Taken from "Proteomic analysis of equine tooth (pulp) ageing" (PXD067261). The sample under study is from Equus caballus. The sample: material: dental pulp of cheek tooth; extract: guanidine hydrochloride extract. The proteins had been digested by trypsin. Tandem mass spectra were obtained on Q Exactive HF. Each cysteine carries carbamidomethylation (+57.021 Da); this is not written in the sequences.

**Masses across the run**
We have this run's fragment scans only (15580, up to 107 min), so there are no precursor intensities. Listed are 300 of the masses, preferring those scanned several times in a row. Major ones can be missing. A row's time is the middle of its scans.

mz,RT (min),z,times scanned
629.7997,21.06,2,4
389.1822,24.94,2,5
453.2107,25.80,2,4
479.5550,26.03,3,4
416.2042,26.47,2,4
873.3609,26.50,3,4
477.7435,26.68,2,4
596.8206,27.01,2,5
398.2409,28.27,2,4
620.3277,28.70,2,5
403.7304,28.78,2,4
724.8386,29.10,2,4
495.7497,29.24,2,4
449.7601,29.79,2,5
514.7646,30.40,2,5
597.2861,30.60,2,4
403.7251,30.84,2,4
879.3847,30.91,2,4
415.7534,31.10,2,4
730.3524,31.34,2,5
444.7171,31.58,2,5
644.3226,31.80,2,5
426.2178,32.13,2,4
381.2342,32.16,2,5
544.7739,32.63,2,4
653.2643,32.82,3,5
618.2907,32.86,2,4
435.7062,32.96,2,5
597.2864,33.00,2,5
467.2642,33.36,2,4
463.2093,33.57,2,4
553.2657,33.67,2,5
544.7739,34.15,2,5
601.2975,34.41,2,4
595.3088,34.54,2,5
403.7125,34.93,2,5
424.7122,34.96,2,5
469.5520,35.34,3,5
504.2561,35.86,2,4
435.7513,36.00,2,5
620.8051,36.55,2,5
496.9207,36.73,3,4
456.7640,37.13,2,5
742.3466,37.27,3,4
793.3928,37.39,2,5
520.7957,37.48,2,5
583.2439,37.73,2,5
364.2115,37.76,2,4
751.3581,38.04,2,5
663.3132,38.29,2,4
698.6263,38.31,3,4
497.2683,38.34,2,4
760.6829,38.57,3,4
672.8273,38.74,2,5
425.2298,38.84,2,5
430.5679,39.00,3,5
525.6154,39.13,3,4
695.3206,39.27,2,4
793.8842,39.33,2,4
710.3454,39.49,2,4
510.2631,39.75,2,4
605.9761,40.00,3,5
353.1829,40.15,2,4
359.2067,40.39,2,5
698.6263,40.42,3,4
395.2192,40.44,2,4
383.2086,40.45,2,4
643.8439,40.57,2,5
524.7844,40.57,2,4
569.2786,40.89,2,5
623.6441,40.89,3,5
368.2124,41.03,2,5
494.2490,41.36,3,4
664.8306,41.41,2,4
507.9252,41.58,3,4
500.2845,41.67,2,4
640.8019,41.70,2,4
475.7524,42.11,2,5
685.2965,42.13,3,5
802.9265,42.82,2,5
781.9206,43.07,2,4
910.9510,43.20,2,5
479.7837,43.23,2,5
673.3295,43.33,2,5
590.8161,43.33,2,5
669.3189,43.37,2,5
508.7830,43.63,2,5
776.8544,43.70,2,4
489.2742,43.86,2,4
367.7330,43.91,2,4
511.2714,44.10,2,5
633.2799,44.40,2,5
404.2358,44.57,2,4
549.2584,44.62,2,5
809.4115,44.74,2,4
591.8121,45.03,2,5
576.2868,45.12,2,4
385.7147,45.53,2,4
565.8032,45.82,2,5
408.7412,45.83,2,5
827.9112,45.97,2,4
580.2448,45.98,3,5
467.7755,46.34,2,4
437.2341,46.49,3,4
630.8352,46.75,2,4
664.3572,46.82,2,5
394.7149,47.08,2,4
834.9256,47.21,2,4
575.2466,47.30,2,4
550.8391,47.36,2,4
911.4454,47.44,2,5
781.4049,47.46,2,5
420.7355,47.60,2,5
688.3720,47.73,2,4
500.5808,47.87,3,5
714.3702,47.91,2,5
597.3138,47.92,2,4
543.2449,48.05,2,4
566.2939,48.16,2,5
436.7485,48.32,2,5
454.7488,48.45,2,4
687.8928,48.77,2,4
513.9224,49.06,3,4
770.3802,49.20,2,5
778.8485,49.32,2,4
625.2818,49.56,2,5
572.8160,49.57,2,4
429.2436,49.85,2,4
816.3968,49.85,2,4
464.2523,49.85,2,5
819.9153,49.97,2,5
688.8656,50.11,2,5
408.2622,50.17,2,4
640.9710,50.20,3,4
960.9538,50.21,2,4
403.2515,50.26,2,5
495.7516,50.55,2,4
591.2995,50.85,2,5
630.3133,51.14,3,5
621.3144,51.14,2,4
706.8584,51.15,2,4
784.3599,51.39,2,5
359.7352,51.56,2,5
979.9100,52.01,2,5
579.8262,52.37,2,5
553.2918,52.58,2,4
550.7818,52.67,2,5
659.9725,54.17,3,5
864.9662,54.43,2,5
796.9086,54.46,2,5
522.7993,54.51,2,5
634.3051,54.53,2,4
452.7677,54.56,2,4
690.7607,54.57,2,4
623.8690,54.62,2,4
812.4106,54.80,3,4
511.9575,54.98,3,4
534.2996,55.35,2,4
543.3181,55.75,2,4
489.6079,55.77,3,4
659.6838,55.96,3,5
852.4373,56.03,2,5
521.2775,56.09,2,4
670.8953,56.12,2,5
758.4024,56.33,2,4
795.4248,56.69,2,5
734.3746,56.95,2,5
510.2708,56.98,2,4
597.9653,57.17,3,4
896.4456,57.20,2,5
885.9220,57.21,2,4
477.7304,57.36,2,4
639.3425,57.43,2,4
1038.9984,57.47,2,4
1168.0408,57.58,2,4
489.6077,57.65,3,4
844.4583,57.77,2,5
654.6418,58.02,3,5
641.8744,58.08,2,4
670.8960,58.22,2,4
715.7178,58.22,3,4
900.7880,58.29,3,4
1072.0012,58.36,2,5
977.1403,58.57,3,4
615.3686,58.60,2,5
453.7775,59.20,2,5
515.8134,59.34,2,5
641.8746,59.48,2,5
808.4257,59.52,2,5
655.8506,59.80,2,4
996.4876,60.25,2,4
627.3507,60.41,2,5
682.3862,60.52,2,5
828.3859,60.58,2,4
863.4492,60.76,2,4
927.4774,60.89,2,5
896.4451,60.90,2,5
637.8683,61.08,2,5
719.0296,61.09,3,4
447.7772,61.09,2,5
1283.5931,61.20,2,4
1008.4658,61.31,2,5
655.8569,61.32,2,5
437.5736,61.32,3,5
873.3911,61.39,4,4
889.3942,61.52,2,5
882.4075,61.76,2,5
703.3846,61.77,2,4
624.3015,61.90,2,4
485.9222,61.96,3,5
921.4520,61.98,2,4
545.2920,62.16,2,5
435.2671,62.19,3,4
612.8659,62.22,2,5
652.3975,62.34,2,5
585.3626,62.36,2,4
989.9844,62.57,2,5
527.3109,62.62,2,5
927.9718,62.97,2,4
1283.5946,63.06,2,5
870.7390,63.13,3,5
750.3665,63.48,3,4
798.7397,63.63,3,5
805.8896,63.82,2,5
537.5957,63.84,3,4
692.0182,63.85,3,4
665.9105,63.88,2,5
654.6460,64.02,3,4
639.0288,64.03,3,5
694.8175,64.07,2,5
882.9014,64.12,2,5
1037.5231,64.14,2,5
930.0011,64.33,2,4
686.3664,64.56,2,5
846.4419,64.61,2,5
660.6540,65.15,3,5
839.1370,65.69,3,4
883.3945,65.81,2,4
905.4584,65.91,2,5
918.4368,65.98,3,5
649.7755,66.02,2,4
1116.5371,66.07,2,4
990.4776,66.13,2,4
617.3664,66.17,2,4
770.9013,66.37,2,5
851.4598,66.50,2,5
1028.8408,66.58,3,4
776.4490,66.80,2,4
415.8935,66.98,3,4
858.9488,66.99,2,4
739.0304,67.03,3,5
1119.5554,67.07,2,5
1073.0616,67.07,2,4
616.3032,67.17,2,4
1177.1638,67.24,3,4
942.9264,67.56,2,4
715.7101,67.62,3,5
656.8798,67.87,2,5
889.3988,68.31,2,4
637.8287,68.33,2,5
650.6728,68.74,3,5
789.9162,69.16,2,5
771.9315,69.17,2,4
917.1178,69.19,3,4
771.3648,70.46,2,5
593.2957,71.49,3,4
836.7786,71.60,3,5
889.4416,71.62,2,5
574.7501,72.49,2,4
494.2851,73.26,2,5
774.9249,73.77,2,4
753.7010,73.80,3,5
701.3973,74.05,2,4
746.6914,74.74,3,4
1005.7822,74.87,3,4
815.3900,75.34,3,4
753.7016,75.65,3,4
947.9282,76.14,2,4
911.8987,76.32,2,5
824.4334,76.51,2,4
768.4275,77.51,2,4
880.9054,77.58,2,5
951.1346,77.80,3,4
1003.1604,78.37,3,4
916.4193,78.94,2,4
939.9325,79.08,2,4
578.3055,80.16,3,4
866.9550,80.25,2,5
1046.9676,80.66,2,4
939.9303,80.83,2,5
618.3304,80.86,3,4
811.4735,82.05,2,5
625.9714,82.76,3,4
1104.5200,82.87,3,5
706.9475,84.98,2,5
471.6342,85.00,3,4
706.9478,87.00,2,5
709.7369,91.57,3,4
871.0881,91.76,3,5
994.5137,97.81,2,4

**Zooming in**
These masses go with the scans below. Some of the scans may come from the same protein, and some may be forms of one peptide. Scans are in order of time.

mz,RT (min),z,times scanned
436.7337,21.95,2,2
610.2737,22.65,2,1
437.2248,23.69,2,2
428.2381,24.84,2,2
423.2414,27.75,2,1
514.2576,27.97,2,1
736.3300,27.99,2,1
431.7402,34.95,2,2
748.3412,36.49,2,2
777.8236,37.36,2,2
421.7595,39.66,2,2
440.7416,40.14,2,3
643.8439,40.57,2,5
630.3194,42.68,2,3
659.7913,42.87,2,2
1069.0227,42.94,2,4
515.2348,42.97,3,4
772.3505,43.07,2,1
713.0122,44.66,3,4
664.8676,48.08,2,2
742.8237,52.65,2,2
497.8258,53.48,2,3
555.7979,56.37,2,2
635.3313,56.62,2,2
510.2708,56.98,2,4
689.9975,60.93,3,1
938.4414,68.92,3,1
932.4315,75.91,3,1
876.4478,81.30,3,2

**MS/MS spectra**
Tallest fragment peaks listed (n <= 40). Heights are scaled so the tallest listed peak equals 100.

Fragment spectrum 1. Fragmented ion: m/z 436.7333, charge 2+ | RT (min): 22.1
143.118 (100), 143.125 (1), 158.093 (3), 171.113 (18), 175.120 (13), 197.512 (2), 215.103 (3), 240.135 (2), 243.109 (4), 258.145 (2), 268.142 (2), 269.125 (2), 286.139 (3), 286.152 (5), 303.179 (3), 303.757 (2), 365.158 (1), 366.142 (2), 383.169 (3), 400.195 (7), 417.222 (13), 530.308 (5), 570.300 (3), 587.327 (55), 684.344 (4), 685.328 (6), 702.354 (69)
Peak labels:
- 175.120: y(1) +R
- 303.179: y(2) +Q
- 417.222: y(3) +N
- 530.308: y(4) +L
- 587.327: y(5) +G
- 702.354: y(6) +D
- 171.113: b(2) +AV
- 286.139: b(3) +D
- 158.093: y(1)-NH3
- 286.152: y(2)-NH3
- 400.195: y(3)-NH3
- 570.300: y(5)-NH3
- 684.344: y(6)-H2O
- 685.328: y(6)-NH3
- 143.118: a(2)
- 258.145: a(3)
- 215.103: int VD
- 243.109: int NQ
Call: AVDGLNQR
Conf.: firm, 99%
Could also be: none
Source protein: Uncharacterized protein (A0A9L0TAT0)

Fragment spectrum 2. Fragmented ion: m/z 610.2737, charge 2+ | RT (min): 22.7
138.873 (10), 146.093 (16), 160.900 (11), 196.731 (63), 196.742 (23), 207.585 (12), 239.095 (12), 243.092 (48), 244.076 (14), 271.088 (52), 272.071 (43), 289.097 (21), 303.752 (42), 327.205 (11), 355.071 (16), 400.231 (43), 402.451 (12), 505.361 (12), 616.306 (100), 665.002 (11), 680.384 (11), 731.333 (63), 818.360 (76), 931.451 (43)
Peak labels:
- 400.231: y(4)
- 616.306: y(6) +SE
- 731.333: y(7) +N[Deamidated]
- 818.360: y(8) +S
- 931.451: y(9) +I
- 289.097: b(2) +QC
- 271.088: b(2)-H2O
- 272.071: b(2)-NH3
Call: QCISN[Deamidated]SEAGPR
Conf.: firm, 99%
Could also be: none
Source protein: NADPH oxidase 2 (CYBB, A0A3Q2ICY6)

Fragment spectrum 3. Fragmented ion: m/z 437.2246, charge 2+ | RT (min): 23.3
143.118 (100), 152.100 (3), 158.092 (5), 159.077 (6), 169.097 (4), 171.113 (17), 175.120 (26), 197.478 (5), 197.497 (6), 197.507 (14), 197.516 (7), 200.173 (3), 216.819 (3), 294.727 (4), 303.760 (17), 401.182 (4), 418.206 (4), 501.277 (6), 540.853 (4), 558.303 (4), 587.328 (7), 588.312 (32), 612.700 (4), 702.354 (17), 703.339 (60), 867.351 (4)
Compared with scan 1, this peptide measures about 0.98 Da heavier. Shared peaks include that scan's b(2) and y(1). Moved by the same mass: scan 1's y(3) to 418.206, y(5) to 588.312, y(6) to 703.339.
Peak labels:
- 175.120: y(1) +R
- 418.206: y(3) +NQ[Deamidated]
- 588.312: y(5) +GL
- 703.339: y(6) +D
- 171.113: b(2) +AV
- 158.092: y(1)-NH3
- 401.182: y(3)-NH3
- 143.118: a(2)
Call: AVDGLNQ[Deamidated]R
Conf.: fair, 75%
Could also be: AVDGLN[Deamidated]QR (speculative, 20%)
Source protein: Uncharacterized protein (A0A9L0TAT0)

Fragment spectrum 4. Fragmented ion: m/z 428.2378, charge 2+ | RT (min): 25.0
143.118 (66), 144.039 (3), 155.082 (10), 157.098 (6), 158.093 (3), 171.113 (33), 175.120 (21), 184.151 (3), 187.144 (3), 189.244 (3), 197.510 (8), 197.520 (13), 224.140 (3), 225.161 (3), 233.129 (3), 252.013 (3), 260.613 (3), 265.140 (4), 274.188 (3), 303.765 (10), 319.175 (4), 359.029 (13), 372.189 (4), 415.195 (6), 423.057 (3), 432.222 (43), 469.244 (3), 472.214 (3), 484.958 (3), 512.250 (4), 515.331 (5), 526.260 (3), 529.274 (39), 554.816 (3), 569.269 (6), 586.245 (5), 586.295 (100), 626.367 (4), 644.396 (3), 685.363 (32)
Peak labels:
- 175.120: y(1) +R
- 319.175: y(3) +GS
- 432.222: y(4) +P[Oxidation]
- 529.274: y(5) +P
- 265.140: y(5)++
- 586.295: y(6) +G
- 685.363: y(7) +V
- 171.113: b(2) +GL
- 158.093: y(1)-NH3
- 415.195: y(4)-NH3
- 512.250: y(5)-NH3
- 569.269: y(6)-NH3
- 143.118: a(2)
- 155.082: int GP
- 157.098: int VG
Call: GLVGPP[Oxidation]GSR
Conf.: fair, 75%
Could also be: none
Source protein: Collagen type V alpha 2 chain (COL5A2, A0A9L0RVK7), if the peptide is right

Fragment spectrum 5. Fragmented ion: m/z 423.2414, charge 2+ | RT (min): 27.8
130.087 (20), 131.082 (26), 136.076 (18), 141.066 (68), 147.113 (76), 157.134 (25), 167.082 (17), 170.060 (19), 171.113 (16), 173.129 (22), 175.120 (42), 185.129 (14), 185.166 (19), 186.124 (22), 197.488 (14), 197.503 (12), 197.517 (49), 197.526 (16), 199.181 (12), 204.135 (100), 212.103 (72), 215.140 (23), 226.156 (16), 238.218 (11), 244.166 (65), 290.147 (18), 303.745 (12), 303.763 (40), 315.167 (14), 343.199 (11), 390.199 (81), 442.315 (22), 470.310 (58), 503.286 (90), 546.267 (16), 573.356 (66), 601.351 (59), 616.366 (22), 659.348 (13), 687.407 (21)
Peak labels:
- 147.113: y(1) +K
- 204.135: y(2) +G
- 390.199: y(4) +GE
- 503.286: y(5) +L
- 616.366: y(6) +L
- 687.407: y(7) +A
- 343.199: b(4)
- 130.087: y(1)-NH3
- 186.124: y(2)-H2O
- 315.167: y(3)-H2O
- 141.066: b(2)-H2O
- 212.103: b(3)-H2O
- 131.082: a(2)
- 157.134: int AL-CO
- 171.113: int LG
- 185.129: int AL
Call: GTALLGEGK
Conf.: firm, 99%
Could also be: none
Source protein: Apolipoprotein B (APOB, A0A3Q2HRX3)

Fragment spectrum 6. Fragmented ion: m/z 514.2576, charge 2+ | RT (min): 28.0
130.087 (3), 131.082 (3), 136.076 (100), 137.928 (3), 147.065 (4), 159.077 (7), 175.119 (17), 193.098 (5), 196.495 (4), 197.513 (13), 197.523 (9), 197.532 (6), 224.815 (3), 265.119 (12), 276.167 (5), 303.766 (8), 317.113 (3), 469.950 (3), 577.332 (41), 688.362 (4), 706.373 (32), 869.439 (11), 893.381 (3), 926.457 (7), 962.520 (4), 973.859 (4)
Peak labels:
- 175.119: y(1) +R
- 276.167: y(2) +T
- 577.332: y(5) +STL
- 706.373: y(6) +Q[Deamidated]
- 869.439: y(7) +Y
- 926.457: y(8) +G
- 159.077: b(2) +TG
- 688.362: y(6)-H2O
- 131.082: a(2)
- 136.076: immonium Y
Call: TGYQ[Deamidated]STLTR
Conf.: firm, 99%
Could also be: none
Source protein: Fibrillin-1 (FBN1, F7CKI7)

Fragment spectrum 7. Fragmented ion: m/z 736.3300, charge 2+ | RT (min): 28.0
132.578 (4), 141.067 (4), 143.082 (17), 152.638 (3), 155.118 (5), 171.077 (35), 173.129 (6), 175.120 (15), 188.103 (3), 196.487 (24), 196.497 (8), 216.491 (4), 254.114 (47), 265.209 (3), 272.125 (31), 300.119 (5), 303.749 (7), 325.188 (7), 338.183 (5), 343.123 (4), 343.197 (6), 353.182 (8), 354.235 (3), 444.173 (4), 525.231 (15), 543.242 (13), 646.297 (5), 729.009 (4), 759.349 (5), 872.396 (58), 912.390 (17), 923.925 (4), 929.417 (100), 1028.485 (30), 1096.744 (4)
Peak labels:
- 175.120: y(1) +R
- 646.297: y(6)
- 759.349: y(7) +P[Oxidation]
- 872.396: y(8) +P[Oxidation]
- 929.417: y(9) +G
- 1028.485: y(10) +V
- 343.123: b(4)
- 444.173: b(5) +T
- 543.242: b(6) +V
- 912.390: y(9)-NH3
- 525.231: b(6)-H2O
- 143.082: int P[Oxidation]G-CO
- 171.077: int P[Oxidation]G
- 254.114: int P[Oxidation]GT-H2O
- 272.125: int P[Oxidation]GT
Call: GDP[Oxidation]GTVGP[Oxidation]P[Oxidation]GPMGER
Conf.: fair, 70%
Could also be: none
Source protein: Collagen type V alpha 2 chain (COL5A2, A0A9L0RVK7), if the peptide is right

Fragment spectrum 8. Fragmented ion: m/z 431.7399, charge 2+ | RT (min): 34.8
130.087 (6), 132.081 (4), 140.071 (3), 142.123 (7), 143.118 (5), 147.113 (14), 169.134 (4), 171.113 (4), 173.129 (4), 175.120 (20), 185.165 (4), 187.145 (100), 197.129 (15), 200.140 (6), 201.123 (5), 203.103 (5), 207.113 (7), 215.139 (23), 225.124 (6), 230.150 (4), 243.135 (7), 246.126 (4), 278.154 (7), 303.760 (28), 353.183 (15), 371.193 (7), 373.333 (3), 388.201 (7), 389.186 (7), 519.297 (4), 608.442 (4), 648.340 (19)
Peak labels:
- 147.113: y(1) +K
- 278.154: y(2) +M
- 519.297: y(4) +LQ
- 648.340: y(5) +E
- 215.139: b(2) +TI
- 130.087: y(1)-NH3
- 388.201: y(3)-H2O
- 389.186: y(3)-NH3
- 197.129: b(2)-H2O
- 187.145: a(2)
- 225.124: int IE-H2O
- 243.135: int IE
- 353.183: int ELQ-H2O
- 371.193: int ELQ
Call: TIELQMK
Conf.: good, 90%
Could also be: none
Source protein: NADPH oxidase 2 (CYBB, A0A3Q2ICY6)

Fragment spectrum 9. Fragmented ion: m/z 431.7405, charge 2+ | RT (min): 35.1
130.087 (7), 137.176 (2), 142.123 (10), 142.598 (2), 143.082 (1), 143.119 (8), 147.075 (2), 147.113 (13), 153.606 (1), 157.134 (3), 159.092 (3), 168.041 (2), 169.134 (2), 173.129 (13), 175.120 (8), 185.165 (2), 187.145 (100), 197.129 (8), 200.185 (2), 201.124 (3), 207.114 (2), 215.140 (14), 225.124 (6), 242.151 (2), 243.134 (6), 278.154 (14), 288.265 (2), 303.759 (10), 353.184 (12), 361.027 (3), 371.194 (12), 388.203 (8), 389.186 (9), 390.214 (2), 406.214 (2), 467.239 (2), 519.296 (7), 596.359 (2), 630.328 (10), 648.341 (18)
Same precursor as scan 8 and at about the same time. The peaks in common include scan 8's b(2), y(1), y(2), y(4) and y(5).
Peak labels:
- 147.113: y(1) +K
- 278.154: y(2) +M
- 406.214: y(3) +Q
- 519.296: y(4) +L
- 648.341: y(5) +E
- 215.140: b(2) +TI
- 130.087: y(1)-NH3
- 388.203: y(3)-H2O
- 389.186: y(3)-NH3
- 630.328: y(5)-H2O
- 197.129: b(2)-H2O
- 187.145: a(2)
- 225.124: int IE-H2O
- 242.151: int LQ
- 243.134: int IE
- 353.184: int ELQ-H2O
- 371.194: int ELQ
Call: TIELQMK
Conf.: good, 95%
Could also be: none
Source protein: NADPH oxidase 2 (CYBB, A0A3Q2ICY6)

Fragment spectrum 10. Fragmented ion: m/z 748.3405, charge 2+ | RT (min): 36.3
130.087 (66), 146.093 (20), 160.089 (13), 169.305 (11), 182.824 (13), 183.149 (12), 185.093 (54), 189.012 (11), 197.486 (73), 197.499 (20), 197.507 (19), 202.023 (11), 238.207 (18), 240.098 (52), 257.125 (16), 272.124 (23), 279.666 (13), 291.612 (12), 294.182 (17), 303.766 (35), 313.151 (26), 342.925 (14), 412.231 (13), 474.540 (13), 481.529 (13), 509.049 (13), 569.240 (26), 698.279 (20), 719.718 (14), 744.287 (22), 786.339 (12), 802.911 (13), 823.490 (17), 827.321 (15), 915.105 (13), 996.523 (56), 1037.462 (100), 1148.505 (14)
Peak labels:
- 294.182: y(2) +FK
- 569.240: y(4) +CD
- 698.279: y(5) +E
- 827.321: y(6) +E
- 1037.462: y(8) +PL
- 130.087: y(1)-NH3
- 185.093: b(2)-H2O
- 313.151: b(3)-H2O
- 744.287: int PLEECD
Call: TTQQPLEECDFK
Conf.: good, 90%
Could also be: none
Source protein: Uncharacterized protein (A0A9L0TAT0)

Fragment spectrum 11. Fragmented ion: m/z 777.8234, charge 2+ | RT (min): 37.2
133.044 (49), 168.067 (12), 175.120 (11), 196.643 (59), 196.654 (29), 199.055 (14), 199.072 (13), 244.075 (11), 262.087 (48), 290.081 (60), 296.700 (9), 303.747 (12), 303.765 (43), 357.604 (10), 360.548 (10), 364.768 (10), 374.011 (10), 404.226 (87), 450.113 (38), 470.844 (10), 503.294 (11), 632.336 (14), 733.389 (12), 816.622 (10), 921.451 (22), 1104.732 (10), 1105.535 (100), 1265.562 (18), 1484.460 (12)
Peak labels:
- 175.120: y(1) +R
- 404.226: y(4) +ATG
- 632.336: y(6) +LD
- 733.389: y(7) +T
- 921.451: y(9) +GM
- 1105.535: y(11) +PS
- 1265.562: y(12) +C
- 290.081: b(2) +CE
- 450.113: b(3) +C
- 133.044: a(1)
- 262.087: a(2)
Call: CECPSGMTLDATGR
Conf.: firm, 99%
Could also be: none
Source protein: Fibrillin-1 (FBN1, F7CKI7)

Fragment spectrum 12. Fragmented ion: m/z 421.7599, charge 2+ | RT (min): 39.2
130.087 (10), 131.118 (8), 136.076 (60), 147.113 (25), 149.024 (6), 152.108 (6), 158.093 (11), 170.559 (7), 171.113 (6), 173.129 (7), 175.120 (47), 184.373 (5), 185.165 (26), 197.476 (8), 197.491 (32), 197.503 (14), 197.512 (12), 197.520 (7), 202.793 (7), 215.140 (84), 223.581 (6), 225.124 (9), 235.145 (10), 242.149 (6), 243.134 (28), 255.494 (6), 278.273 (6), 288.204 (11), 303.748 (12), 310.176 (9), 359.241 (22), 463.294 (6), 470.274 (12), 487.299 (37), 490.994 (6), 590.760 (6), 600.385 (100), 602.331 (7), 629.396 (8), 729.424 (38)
Peak labels:
- 175.120: y(1) +R
- 288.204: y(2) +L
- 359.241: y(3) +A
- 487.299: y(4) +Q
- 600.385: y(5) +I
- 729.424: y(6) +E
- 243.134: b(2) +LE
- 158.093: y(1)-NH3
- 470.274: y(4)-NH3
- 225.124: b(2)-H2O
- 215.140: a(2)
- 242.149: int IQ
Call: LEIQALR
Conf.: firm, 99%
Could also be: none
Source protein: Myosin IF (MYO1F, A0A9L0TSY5)

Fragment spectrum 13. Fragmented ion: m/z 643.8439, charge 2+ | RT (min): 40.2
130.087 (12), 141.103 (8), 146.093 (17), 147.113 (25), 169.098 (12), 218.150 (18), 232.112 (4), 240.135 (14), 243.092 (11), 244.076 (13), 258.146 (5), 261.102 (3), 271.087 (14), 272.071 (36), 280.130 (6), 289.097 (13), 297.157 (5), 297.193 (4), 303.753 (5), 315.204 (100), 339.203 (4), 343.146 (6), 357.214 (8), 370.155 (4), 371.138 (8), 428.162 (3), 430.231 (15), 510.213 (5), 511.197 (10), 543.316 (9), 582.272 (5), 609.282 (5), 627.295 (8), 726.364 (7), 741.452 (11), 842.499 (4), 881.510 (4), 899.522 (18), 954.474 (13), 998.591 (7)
Peak labels:
- 147.113: y(1) +K
- 218.150: y(2) +A
- 315.204: y(3) +P
- 430.231: y(4) +D
- 543.316: y(5) +L
- 741.452: y(7) +VV
- 842.499: y(8) +T
- 899.522: y(9) +G
- 998.591: y(10) +V
- 289.097: b(2) +QC
- 130.087: y(1)-NH3
- 297.193: y(3)-H2O
- 881.510: y(9)-H2O
- 271.087: b(2)-H2O
- 272.071: b(2)-NH3
- 370.155: b(3)-H2O
- 371.138: b(3)-NH3
- 428.162: b(4)-NH3
- 627.295: b(6)-H2O
- 726.364: b(7)-H2O
- 954.474: b(9)-H2O
- 261.102: a(2)
- 141.103: int PA-CO
- 169.098: int PA
- 240.135: int VGT-H2O
- 258.146: int VGT
- 357.214: int VGTV
Call: QCVGTVVLDPAK
Conf.: firm, 99%
Could also be: none
Source protein: Uncharacterized protein (A0A9L0TAT0)

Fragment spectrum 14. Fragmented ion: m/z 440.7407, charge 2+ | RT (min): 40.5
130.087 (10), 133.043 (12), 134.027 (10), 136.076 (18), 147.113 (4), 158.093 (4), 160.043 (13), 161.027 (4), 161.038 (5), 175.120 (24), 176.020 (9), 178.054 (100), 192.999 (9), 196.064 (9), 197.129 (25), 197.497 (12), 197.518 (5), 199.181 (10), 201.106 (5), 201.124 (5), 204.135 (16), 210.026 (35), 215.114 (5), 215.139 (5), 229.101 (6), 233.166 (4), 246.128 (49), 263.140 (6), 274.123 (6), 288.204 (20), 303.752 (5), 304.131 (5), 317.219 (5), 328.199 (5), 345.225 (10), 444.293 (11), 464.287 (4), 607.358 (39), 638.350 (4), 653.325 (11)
Peak labels:
- 175.120: y(1) +R
- 345.225: y(3) +IG
- 444.293: y(4) +V
- 607.358: y(5) +Y
- 274.123: b(2) +CL
- 158.093: y(1)-NH3
- 215.114: y(2)-NH3
- 328.199: y(3)-NH3
- 133.043: a(1)
- 246.128: a(2)
- 136.076: immonium Y
Call: CLYVIGR
Conf.: firm, 98%
Could also be: none
Source protein: Myosin IF (MYO1F, A0A9L0TSY5)

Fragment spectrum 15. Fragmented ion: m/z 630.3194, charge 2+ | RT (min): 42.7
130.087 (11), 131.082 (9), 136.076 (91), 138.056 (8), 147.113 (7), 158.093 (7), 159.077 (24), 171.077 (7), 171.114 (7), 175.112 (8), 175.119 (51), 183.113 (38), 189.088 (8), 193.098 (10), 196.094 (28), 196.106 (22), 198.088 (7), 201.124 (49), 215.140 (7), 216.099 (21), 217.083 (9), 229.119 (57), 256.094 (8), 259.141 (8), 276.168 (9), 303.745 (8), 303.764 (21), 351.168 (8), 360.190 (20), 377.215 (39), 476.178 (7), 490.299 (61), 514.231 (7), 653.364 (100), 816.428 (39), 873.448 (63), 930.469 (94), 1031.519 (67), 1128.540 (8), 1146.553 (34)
Peak labels:
- 175.119: y(1) +R
- 276.168: y(2) +T
- 377.215: y(3) +T
- 490.299: y(4) +I
- 653.364: y(5) +Y
- 816.428: y(6) +Y
- 873.448: y(7) +G
- 930.469: y(8) +G
- 1031.519: y(9) +T
- 1146.553: y(10) +D
- 229.119: b(2) +LD
- 158.093: y(1)-NH3
- 259.141: y(2)-NH3
- 360.190: y(3)-NH3
- 1128.540: y(10)-H2O
- 201.124: a(2)
- 131.082: int TG-CO
- 159.077: int TG
- 189.088: int DT-CO
- 198.088: int TGG-H2O
- 215.140: int IT
- 216.099: int TGG
- 217.083: int DT
- 136.076: immonium Y
Call: LDTGGYYITTR
Conf.: firm, 99%
Could also be: none
Source protein: Tyrosine-protein kinase (FGR, F7CK20)

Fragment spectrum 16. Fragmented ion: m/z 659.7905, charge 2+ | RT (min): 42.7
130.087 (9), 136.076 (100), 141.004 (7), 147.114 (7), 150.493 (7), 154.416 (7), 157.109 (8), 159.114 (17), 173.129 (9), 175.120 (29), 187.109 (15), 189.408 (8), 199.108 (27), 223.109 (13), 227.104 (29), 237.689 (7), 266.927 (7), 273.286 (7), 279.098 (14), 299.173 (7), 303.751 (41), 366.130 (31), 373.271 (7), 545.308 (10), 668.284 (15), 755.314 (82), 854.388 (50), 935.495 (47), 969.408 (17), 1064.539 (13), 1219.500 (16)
Peak labels:
- 175.120: y(1) +R
- 668.284: y(5)
- 755.314: y(6) +S
- 854.388: y(7) +V
- 969.408: y(8) +D
- 1219.500: y(10) +SY
- 187.109: b(2) +VS
- 157.109: y(1)-H2O
- 159.114: a(2)
- 279.098: int YD
- 366.130: int SYD
- 136.076: immonium Y
Call: VSYDVSGFCER
Conf.: firm, 99%
Could also be: none
Source protein: Myosin IF (MYO1F, A0A9L0TSY5)

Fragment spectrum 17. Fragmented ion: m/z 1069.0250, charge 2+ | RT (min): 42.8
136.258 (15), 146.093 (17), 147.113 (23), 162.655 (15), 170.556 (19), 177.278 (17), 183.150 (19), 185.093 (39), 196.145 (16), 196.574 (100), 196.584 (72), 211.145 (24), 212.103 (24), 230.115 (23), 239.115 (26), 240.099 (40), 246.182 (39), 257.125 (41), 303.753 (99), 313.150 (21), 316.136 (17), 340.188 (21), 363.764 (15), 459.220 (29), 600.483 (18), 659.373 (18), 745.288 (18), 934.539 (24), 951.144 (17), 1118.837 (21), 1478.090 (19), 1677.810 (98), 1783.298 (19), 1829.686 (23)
Peak labels:
- 147.113: y(1) +K
- 246.182: y(2) +V
- 659.373: y(6)
- 934.539: y(8) +FK
- 1677.810: y(14)
- 459.220: b(4)
- 185.093: b(2)-H2O
- 313.150: b(3)-H2O
- 340.188: int PLE
Call: TTQQPLEECDFKENGLVK at M+1
Conf.: good, 90%
Could also be: none
Source protein: Uncharacterized protein (A0A9L0TAT0)

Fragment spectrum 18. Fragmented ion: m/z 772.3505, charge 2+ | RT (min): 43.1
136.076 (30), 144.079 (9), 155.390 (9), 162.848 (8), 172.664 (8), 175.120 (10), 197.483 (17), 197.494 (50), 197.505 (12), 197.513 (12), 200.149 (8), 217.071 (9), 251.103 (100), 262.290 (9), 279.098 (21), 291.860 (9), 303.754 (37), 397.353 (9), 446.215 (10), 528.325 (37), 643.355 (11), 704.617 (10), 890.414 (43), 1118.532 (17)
Peak labels:
- 175.120: y(1) +R
- 528.325: y(4) +KPQ
- 643.355: y(5) +D
- 890.414: y(7) +SC
- 1118.532: y(9) +DI
- 279.098: b(2) +DY
- 251.103: a(2)
- 136.076: immonium Y
Call: DYFDISCDKPQR
Conf.: firm, 99%
Could also be: none
Source protein: a variant or close relative of Uncharacterized protein (A0A9L0TAT0)

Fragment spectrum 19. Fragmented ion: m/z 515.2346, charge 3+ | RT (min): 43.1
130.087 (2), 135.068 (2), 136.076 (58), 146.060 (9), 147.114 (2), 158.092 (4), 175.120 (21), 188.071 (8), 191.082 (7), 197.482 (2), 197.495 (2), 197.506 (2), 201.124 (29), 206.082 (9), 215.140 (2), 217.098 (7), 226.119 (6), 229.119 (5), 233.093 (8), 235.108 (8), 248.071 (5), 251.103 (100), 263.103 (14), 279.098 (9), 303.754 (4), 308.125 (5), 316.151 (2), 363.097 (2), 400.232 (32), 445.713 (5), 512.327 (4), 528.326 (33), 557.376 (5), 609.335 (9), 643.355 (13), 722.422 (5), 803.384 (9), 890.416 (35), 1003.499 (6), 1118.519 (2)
The same neutral mass as scan 18, in a different charge state and at about the same time. Shared peaks include scan 18's b(2), y(1), y(4), y(5), y(7) and y(9).
Peak labels:
- 175.120: y(1) +R
- 400.232: y(3) +PQ
- 528.326: y(4) +K
- 643.355: y(5) +D
- 803.384: y(6) +C
- 890.416: y(7) +S
- 445.713: y(7)++
- 1003.499: y(8) +I
- 1118.519: y(9) +D
- 279.098: b(2) +DY
- 158.092: y(1)-NH3
- 251.103: a(2)
- 201.124: int IS
- 226.119: int PQ
- 229.119: int DI
- 235.108: int FD-CO
- 248.071: int SC
- 263.103: int FD
- 316.151: int DIS
- 363.097: int SCD
- 136.076: immonium Y
Call: DYFDISCDKPQR
Conf.: firm, 99%
Could also be: none
Source protein: a variant or close relative of Uncharacterized protein (A0A9L0TAT0)

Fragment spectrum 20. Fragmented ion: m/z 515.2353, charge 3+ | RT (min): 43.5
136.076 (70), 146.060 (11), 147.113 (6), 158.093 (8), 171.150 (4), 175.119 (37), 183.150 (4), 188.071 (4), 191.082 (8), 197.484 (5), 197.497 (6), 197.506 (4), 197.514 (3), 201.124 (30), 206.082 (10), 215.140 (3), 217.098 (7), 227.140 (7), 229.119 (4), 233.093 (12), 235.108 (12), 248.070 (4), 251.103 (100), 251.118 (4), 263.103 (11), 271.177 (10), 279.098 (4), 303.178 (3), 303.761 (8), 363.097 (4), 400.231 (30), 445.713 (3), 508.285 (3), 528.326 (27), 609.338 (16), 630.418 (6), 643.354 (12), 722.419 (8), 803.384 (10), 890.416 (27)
The same precursor as scan 19 and at about the same time. Shared peaks include scan 19's b(2), y(1), y(3), y(4), y(5), y(6), y(7) and y(7)++.
Peak labels:
- 175.119: y(1) +R
- 303.178: y(2) +Q
- 400.231: y(3) +P
- 528.326: y(4) +K
- 643.354: y(5) +D
- 803.384: y(6) +C
- 890.416: y(7) +S
- 445.713: y(7)++
- 279.098: b(2) +DY
- 158.093: y(1)-NH3
- 251.103: a(2)
- 201.124: int IS
- 229.119: int DI
- 235.108: int FD-CO
- 248.070: int SC
- 263.103: int FD
- 363.097: int SCD
- 136.076: immonium Y
Call: DYFDISCDKPQR
Conf.: firm, 99%
Could also be: none
Source protein: a variant or close relative of Uncharacterized protein (A0A9L0TAT0)

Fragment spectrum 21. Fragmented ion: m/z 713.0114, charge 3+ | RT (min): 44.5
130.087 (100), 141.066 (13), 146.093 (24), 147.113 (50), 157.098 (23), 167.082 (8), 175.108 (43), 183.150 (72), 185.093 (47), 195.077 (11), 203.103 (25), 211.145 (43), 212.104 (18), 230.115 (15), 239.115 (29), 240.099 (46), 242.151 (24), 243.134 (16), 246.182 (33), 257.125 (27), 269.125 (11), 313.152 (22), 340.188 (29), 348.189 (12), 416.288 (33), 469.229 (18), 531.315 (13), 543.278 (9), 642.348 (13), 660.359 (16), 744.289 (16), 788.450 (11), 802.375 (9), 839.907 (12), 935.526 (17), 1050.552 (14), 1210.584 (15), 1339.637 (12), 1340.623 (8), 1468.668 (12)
Relative to scan 10, the neutral mass is about 641.35 Da heavier. Moved by the same mass: scan 10's y(2) to 935.526 (y(8) here), y(4) to 1210.584 (y(10) here), y(5) to 1339.637 (y(11) here), y(6) to 1468.668 (y(12) here).
Peak labels:
- 147.113: y(1) +K
- 246.182: y(2) +V
- 416.288: y(4) +GL
- 531.315: y(5) +N[Deamidated]
- 660.359: y(6) +E
- 788.450: y(7) +K
- 935.526: y(8) +F
- 1050.552: y(9) +D
- 1210.584: y(10) +C
- 1339.637: y(11) +E
- 1468.668: y(12) +E
- 839.907: y(14)++ +PL
- 203.103: b(2) +TT
- 130.087: y(1)-NH3
- 642.348: y(6)-H2O
- 185.093: b(2)-H2O
- 313.152: b(3)-H2O
- 175.108: a(2)
- 183.150: int PL-CO
- 211.145: int PL
- 212.104: int TQ-H2O
- 230.115: int TQ
- 243.134: int LE
- 257.125: int QQ
- 340.188: int PLE
- 469.229: int PLEE
- 744.289: int PLEECD
Call: TTQQPLEECDFKEN[Deamidated]GLVK
Conf.: firm, 99%
Could also be: none
Source protein: Uncharacterized protein (A0A9L0TAT0)

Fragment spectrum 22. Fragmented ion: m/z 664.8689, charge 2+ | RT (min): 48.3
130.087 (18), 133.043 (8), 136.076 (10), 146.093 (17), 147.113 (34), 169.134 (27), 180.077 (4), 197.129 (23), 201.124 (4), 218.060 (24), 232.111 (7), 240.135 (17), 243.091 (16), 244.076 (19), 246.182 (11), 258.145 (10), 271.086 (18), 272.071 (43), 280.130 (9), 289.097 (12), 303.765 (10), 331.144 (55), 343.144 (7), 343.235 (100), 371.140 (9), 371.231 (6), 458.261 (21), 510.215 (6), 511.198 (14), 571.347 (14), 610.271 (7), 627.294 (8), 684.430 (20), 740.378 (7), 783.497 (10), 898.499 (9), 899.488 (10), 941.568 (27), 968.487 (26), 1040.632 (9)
Peak labels:
- 147.113: y(1) +K
- 246.182: y(2) +V
- 343.235: y(3) +P
- 458.261: y(4) +D
- 571.347: y(5) +L
- 684.430: y(6) +I
- 783.497: y(7) +V
- 941.568: y(9) +GT
- 1040.632: y(10) +V
- 289.097: b(2) +QC
- 130.087: y(1)-NH3
- 271.086: b(2)-H2O
- 272.071: b(2)-NH3
- 371.140: b(3)-NH3
- 627.294: b(6)-H2O
- 740.378: b(7)-H2O
- 968.487: b(9)-H2O
- 169.134: int PV-CO
- 197.129: int PV
- 201.124: int TV
- 240.135: int VGT-H2O
- 258.145: int VGT
- 371.231: int GTVI
- 133.043: immonium C(cam)
Call: QCVGTVILDPVK
Conf.: firm, 99%
Could also be: none
Source protein: a variant or close relative of Uncharacterized protein (A0A9L0TAT0)

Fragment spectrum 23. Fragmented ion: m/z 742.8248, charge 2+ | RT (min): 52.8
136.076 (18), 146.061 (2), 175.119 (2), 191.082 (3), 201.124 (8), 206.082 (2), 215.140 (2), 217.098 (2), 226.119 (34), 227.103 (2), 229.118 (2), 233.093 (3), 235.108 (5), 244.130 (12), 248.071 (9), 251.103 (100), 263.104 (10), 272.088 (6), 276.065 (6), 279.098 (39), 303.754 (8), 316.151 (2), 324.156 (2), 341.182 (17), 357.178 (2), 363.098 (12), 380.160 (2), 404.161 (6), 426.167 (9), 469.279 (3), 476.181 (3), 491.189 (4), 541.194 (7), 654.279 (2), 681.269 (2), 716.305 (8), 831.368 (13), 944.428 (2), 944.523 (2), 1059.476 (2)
Peak labels:
- 244.130: y(2) +QP
- 341.182: y(3) +P
- 469.279: y(4) +K
- 831.368: y(7) +SCD
- 1059.476: y(9) +DI
- 279.098: b(2) +DY
- 426.167: b(3) +F
- 541.194: b(4) +D
- 654.279: b(5) +I
- 226.119: y(2)-H2O
- 227.103: y(2)-NH3
- 324.156: y(3)-NH3
- 251.103: a(2)
- 201.124: int IS
- 229.118: int DI
- 235.108: int FD-CO
- 248.071: int SC
- 263.104: int FD
- 276.065: int CD
- 316.151: int DIS
- 363.098: int SCD
- 404.161: int CDK
- 476.181: int DISC
- 136.076: immonium Y
Call: DYFDISCDKPQP
Conf.: firm, 99%
Could also be: none
Source protein: Uncharacterized protein (A0A9L0TAT0)

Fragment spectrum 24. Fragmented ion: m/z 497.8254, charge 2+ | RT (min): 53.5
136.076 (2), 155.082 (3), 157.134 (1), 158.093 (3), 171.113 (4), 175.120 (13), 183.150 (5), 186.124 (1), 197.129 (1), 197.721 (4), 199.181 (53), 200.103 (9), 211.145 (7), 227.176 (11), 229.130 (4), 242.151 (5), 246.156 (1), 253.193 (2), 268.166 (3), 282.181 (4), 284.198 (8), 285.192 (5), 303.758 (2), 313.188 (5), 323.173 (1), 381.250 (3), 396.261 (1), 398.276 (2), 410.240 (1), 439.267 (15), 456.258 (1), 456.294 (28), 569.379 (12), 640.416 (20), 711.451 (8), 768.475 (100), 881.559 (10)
Peak labels:
- 175.120: y(1) +R
- 246.156: y(2) +A
- 456.294: y(4) +PL
- 569.379: y(5) +L
- 285.192: y(5)++
- 640.416: y(6) +A
- 711.451: y(7) +A
- 768.475: y(8) +G
- 881.559: y(9) +L
- 227.176: b(2) +LL
- 284.198: b(3) +G
- 158.093: y(1)-NH3
- 229.130: y(2)-NH3
- 439.267: y(4)-NH3
- 199.181: a(2)
- 171.113: int LG
- 183.150: int LP-CO
- 200.103: int GAA
- 211.145: int LP
- 242.151: int LGA
- 282.181: int ALP
- 313.188: int LGAA
Call: LLGAALPLAR
Conf.: firm, 99%
Could also be: none
Source protein: NADPH oxidase 2 (CYBB, A0A3Q2ICY6)

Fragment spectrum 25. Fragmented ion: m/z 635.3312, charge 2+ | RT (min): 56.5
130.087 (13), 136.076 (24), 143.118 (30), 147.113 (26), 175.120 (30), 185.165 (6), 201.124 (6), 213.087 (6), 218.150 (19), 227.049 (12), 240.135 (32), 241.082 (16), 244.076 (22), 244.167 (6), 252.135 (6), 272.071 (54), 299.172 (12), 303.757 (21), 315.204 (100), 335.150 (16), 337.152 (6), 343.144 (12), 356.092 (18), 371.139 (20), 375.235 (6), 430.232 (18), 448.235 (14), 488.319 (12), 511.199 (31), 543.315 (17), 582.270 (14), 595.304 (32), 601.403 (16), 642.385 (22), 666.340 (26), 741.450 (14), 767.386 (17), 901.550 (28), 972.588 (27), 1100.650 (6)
Relative to scan 13, the neutral mass is about 17.03 Da lighter. Recurring here: scan 13's y(1), y(2), y(3), y(4), y(5) and y(7). Moved by the same mass: scan 13's b(2) to 272.071.
Peak labels:
- 147.113: y(1) +K
- 218.150: y(2) +A
- 315.204: y(3) +P
- 430.232: y(4) +D
- 543.315: y(5) +L
- 642.385: y(6) +V
- 741.450: y(7) +V
- 272.071: b(2) +[Gln->pyro-Glu]-QC
- 371.139: b(3) +V
- 130.087: y(1)-NH3
- 201.124: y(2)-NH3
- 511.199: b(5)-H2O
- 244.076: a(2)
- 343.144: a(3)
- 213.087: int DP
Call: [Gln->pyro-Glu]-QCVGTVVLDPAK
Conf.: firm, 99%
Could also be: none
Source protein: Uncharacterized protein (A0A9L0TAT0)
Probably mixed in: GIQASNVLLSLR [z=2] - y(1) 175.120, b(3) 299.172, y(3) 375.235, y(4) 488.319, y(5) 601.403, y(8) 901.550, y(9) 972.588, y(10) 1100.650

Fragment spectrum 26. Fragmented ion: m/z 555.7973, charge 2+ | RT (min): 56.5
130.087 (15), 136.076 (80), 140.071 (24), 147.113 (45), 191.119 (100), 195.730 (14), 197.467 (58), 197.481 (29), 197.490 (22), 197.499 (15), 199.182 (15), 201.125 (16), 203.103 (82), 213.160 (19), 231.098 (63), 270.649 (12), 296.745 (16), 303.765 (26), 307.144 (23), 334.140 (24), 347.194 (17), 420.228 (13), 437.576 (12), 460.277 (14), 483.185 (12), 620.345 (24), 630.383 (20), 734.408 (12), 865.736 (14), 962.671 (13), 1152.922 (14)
Peak labels:
- 147.113: y(1) +K
- 307.144: y(2) +C
- 420.228: y(3) +L
- 620.345: y(5) +SL
- 231.098: b(2) +TE
- 130.087: y(1)-NH3
- 203.103: a(2)
Call: TEFISLLCK
Conf.: firm, 99%
Could also be: none
Source protein: Myosin IF (MYO1F, A0A9L0TSY5)

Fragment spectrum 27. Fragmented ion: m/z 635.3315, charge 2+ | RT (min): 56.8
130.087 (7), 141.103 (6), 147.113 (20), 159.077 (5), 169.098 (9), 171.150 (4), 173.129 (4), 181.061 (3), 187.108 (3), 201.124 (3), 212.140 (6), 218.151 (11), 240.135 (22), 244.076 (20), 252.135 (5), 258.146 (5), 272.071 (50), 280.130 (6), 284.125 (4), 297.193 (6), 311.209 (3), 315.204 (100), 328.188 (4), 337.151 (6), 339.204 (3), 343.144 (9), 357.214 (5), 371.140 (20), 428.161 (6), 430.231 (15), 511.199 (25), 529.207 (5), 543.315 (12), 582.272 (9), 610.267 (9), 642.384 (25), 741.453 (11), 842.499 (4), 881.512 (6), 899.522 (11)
Same precursor as scan 25 and at about the same time. Recurring here: scan 25's b(3), y(1), y(2), y(3), y(4), y(5), y(6) and y(7).
Peak labels:
- 147.113: y(1) +K
- 218.151: y(2) +A
- 315.204: y(3) +P
- 430.231: y(4) +D
- 543.315: y(5) +L
- 642.384: y(6) +V
- 741.453: y(7) +V
- 842.499: y(8) +T
- 899.522: y(9) +G
- 272.071: b(2) +[Gln->pyro-Glu]-QC
- 371.140: b(3) +V
- 428.161: b(4) +G
- 529.207: b(5) +T
- 130.087: y(1)-NH3
- 201.124: y(2)-NH3
- 297.193: y(3)-H2O
- 881.512: y(9)-H2O
- 511.199: b(5)-H2O
- 610.267: b(6)-H2O
- 244.076: a(2)
- 343.144: a(3)
- 141.103: int PA-CO
- 159.077: int GT
- 169.098: int PA
- 240.135: int VGT-H2O
- 258.146: int VGT
- 284.125: int DPA
- 328.188: int VLD
- 357.214: int VGTV
Call: [Gln->pyro-Glu]-QCVGTVVLDPAK
Conf.: firm, 99%
Could also be: none
Source protein: Uncharacterized protein (A0A9L0TAT0)

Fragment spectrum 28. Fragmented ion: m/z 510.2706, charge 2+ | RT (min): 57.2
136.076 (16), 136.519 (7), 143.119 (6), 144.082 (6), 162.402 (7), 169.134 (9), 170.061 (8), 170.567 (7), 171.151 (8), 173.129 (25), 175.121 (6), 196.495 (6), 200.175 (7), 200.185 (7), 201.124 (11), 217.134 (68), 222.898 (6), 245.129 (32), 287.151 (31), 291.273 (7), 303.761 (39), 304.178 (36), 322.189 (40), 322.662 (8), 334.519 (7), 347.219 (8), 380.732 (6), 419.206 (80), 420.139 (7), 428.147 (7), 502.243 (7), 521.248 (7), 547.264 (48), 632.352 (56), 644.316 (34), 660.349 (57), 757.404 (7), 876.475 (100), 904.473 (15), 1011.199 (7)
Peak labels:
- 304.178: b(2) +FR
- 419.206: b(3) +D
- 547.264: b(4) +Q
- 660.349: b(5) +L
- 757.404: b(6) +P
- 904.473: b(7) +F
- 245.129: y(2)-H2O
- 287.151: b(2)-NH3
- 632.352: a(5)
- 876.475: a(7)
Call: FRDQLPFP
Conf.: firm, 98%
Could also be: none
Source protein: Uncharacterized protein (A0A9L0TAT0)

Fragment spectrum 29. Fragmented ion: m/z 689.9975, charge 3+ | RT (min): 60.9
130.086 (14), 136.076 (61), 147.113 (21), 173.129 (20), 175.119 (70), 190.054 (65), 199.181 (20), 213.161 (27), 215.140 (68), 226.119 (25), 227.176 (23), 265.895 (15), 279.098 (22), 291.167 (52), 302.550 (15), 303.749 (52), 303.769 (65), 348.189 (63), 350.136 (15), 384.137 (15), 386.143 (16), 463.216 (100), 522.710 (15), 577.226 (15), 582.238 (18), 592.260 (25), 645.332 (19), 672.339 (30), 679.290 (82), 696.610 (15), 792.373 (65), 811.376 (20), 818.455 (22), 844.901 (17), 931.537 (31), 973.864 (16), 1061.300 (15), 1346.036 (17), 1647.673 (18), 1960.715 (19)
Peak labels:
- 147.113: y(1) +K
- 291.167: y(3) +SG
- 348.189: y(4) +G
- 463.216: y(5) +D
- 592.260: y(6) +E
- 679.290: y(7) +S
- 792.373: y(8) +L
- 130.086: y(1)-NH3
- 215.140: a(2)
Call: ELSPQCNVSFLLSEDGSGK at M+1
Conf.: good, 90%
Could also be: none
Source protein: hexokinase (HK1, A0A5F5PLX4)

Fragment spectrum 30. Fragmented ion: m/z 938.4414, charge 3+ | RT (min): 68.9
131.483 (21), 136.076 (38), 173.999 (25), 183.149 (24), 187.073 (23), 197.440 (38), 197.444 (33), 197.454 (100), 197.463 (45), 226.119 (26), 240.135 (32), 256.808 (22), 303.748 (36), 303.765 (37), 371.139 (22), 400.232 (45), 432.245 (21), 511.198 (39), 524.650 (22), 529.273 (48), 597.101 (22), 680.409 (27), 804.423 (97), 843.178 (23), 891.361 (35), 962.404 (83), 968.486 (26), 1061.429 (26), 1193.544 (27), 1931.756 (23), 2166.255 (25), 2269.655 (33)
Peak labels:
- 400.232: y(3) +PQR
- 529.273: y(4) +E
- 891.361: y(7) +SCD
- 962.404: y(8) +A
- 371.139: b(3)-NH3
- 968.486: b(9)-H2O
- 136.076: immonium Y
Call: QCVGTVILDPVKDYFDASCDEPQR at M+1
Conf.: tentative, 60%
Could also be: none
Source protein: a variant or close relative of Uncharacterized protein (A0A9L0TAT0), if the peptide is right

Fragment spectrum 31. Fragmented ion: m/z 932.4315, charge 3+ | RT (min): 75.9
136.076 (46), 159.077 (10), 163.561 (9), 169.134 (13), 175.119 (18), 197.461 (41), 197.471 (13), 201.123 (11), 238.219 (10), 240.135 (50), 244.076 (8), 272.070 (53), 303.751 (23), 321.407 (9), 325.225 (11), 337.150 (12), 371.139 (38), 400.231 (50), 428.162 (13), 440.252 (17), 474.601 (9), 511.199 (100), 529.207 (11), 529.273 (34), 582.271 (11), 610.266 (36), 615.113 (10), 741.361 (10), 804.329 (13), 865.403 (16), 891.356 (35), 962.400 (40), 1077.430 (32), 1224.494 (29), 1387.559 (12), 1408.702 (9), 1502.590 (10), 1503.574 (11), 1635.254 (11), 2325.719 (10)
Peak labels:
- 175.119: y(1) +R
- 400.231: y(3) +PQ
- 529.273: y(4) +E
- 804.329: y(6) +CD
- 891.356: y(7) +S
- 962.400: y(8) +A
- 1077.430: y(9) +D
- 1224.494: y(10) +F
- 1387.559: y(11) +Y
- 1502.590: y(12) +D
- 272.070: b(2) +[Gln->pyro-Glu]-QC
- 371.139: b(3) +V
- 428.162: b(4) +G
- 529.207: b(5) +T
- 741.361: b(7) +VI
- 1408.702: b(13)
- 511.199: b(5)-H2O
- 610.266: b(6)-H2O
- 244.076: a(2)
- 159.077: int GT
- 201.123: int TV
- 325.225: int PVK
- 440.252: int DPVK
- 136.076: immonium Y
Call: [Gln->pyro-Glu]-QCVGTVILDPVKDYFDASCDEPQR
Conf.: firm, 99%
Could also be: none
Source protein: a variant or close relative of Uncharacterized protein (A0A9L0TAT0)

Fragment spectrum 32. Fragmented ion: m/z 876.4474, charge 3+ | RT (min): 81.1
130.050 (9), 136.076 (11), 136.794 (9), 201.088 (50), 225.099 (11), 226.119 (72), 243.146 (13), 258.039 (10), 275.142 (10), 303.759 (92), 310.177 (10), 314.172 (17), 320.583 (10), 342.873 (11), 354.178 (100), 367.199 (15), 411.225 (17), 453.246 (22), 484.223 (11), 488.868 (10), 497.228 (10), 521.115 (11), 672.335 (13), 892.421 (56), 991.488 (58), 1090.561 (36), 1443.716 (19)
Peak labels:
- 310.177: y(2) +YK
- 411.225: y(3) +T
- 672.335: y(5) +FN
- 892.421: y(7) +GY
- 991.488: y(8) +V
- 1090.561: y(9) +V
- 1443.716: y(12) +PQQ
- 201.088: b(2) +EA
- 314.172: b(3) +L
- 367.199: b(4)-H2O
- 226.119: int PQ
- 354.178: int PQQ
- 453.246: int VPQQ
- 136.076: immonium Y
Call: EALAQCVLAEVPQQVVGYFNTYK
Conf.: good, 90%
Could also be: none
Source protein: Copine-3 (CPNE3, A0A3Q2LMR5)

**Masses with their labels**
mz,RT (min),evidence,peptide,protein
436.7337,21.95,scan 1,AVDGLNQR,Uncharacterized protein (A0A9L0TAT0)
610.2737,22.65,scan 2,QCISN[Deamidated]SEAGPR,CYBB
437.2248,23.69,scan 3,AVDGLNQ[Deamidated]R (site uncertain),Uncharacterized protein (A0A9L0TAT0)
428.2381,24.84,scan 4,GLVGPP[Oxidation]GSR (uncertain),"COL5A2, if the peptide is right"
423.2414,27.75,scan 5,GTALLGEGK,APOB
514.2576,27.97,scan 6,TGYQ[Deamidated]STLTR,FBN1
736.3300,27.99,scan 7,GDP[Oxidation]GTVGP[Oxidation]P[Oxidation]GPMGER (uncertain),"COL5A2, if the peptide is right"
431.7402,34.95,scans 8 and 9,TIELQMK,CYBB
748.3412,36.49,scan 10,TTQQPLEECDFK,Uncharacterized protein (A0A9L0TAT0)
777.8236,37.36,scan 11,CECPSGMTLDATGR,FBN1
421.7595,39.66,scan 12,LEIQALR,MYO1F
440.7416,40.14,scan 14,CLYVIGR,MYO1F
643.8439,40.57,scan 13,QCVGTVVLDPAK,Uncharacterized protein (A0A9L0TAT0)
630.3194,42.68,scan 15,LDTGGYYITTR,FGR
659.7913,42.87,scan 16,VSYDVSGFCER,MYO1F
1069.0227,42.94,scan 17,TTQQPLEECDFKENGLVK at M+1,Uncharacterized protein (A0A9L0TAT0)
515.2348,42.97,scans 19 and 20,DYFDISCDKPQR,a variant or close relative of Uncharacterized protein (A0A9L0TAT0)
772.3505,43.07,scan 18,DYFDISCDKPQR,a variant or close relative of Uncharacterized protein (A0A9L0TAT0)
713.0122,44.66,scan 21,TTQQPLEECDFKEN[Deamidated]GLVK,Uncharacterized protein (A0A9L0TAT0)
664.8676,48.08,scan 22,QCVGTVILDPVK,a variant or close relative of Uncharacterized protein (A0A9L0TAT0)
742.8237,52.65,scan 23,DYFDISCDKPQP,Uncharacterized protein (A0A9L0TAT0)
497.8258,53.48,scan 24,LLGAALPLAR,CYBB
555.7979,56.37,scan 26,TEFISLLCK,MYO1F
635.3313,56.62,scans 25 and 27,[Gln->pyro-Glu]-QCVGTVVLDPAK,Uncharacterized protein (A0A9L0TAT0)
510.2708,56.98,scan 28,FRDQLPFP,Uncharacterized protein (A0A9L0TAT0)
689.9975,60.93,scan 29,ELSPQCNVSFLLSEDGSGK at M+1,HK1
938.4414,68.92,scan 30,QCVGTVILDPVKDYFDASCDEPQR at M+1 (uncertain),"a variant or close relative of Uncharacterized protein (A0A9L0TAT0), if the peptide is right"
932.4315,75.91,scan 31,[Gln->pyro-Glu]-QCVGTVILDPVKDYFDASCDEPQR,a variant or close relative of Uncharacterized protein (A0A9L0TAT0)
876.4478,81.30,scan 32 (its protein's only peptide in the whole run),EALAQCVLAEVPQQVVGYFNTYK,CPNE3 (rests on one peptide)

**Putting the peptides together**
- Scans 1, 3, 10, 13, 17, 18, 19, 20, 21, 22, 23, 25, 27, 28 and 31: 9 peptides of Uncharacterized protein (A0A9L0TAT0) or of its close relatives. Scan 30 may belong here too.
- Scans 2, 8, 9 and 24: 3 peptides of NADPH oxidase 2 (CYBB, A0A3Q2ICY6). These scans cover residues 55-64, 317-323 and 559-569 of its 580 residues.
- Scans 6 and 11: 2 peptides of Fibrillin-1 (FBN1, F7CKI7). These scans cover residues 517-525 and 938-951 of its 2874 residues.
- Scans 12, 14, 16 and 26: 4 peptides of Myosin IF (MYO1F, A0A9L0TSY5). These scans cover residues 546-556, 825-831, 851-857 and 886-894 of its 1135 residues.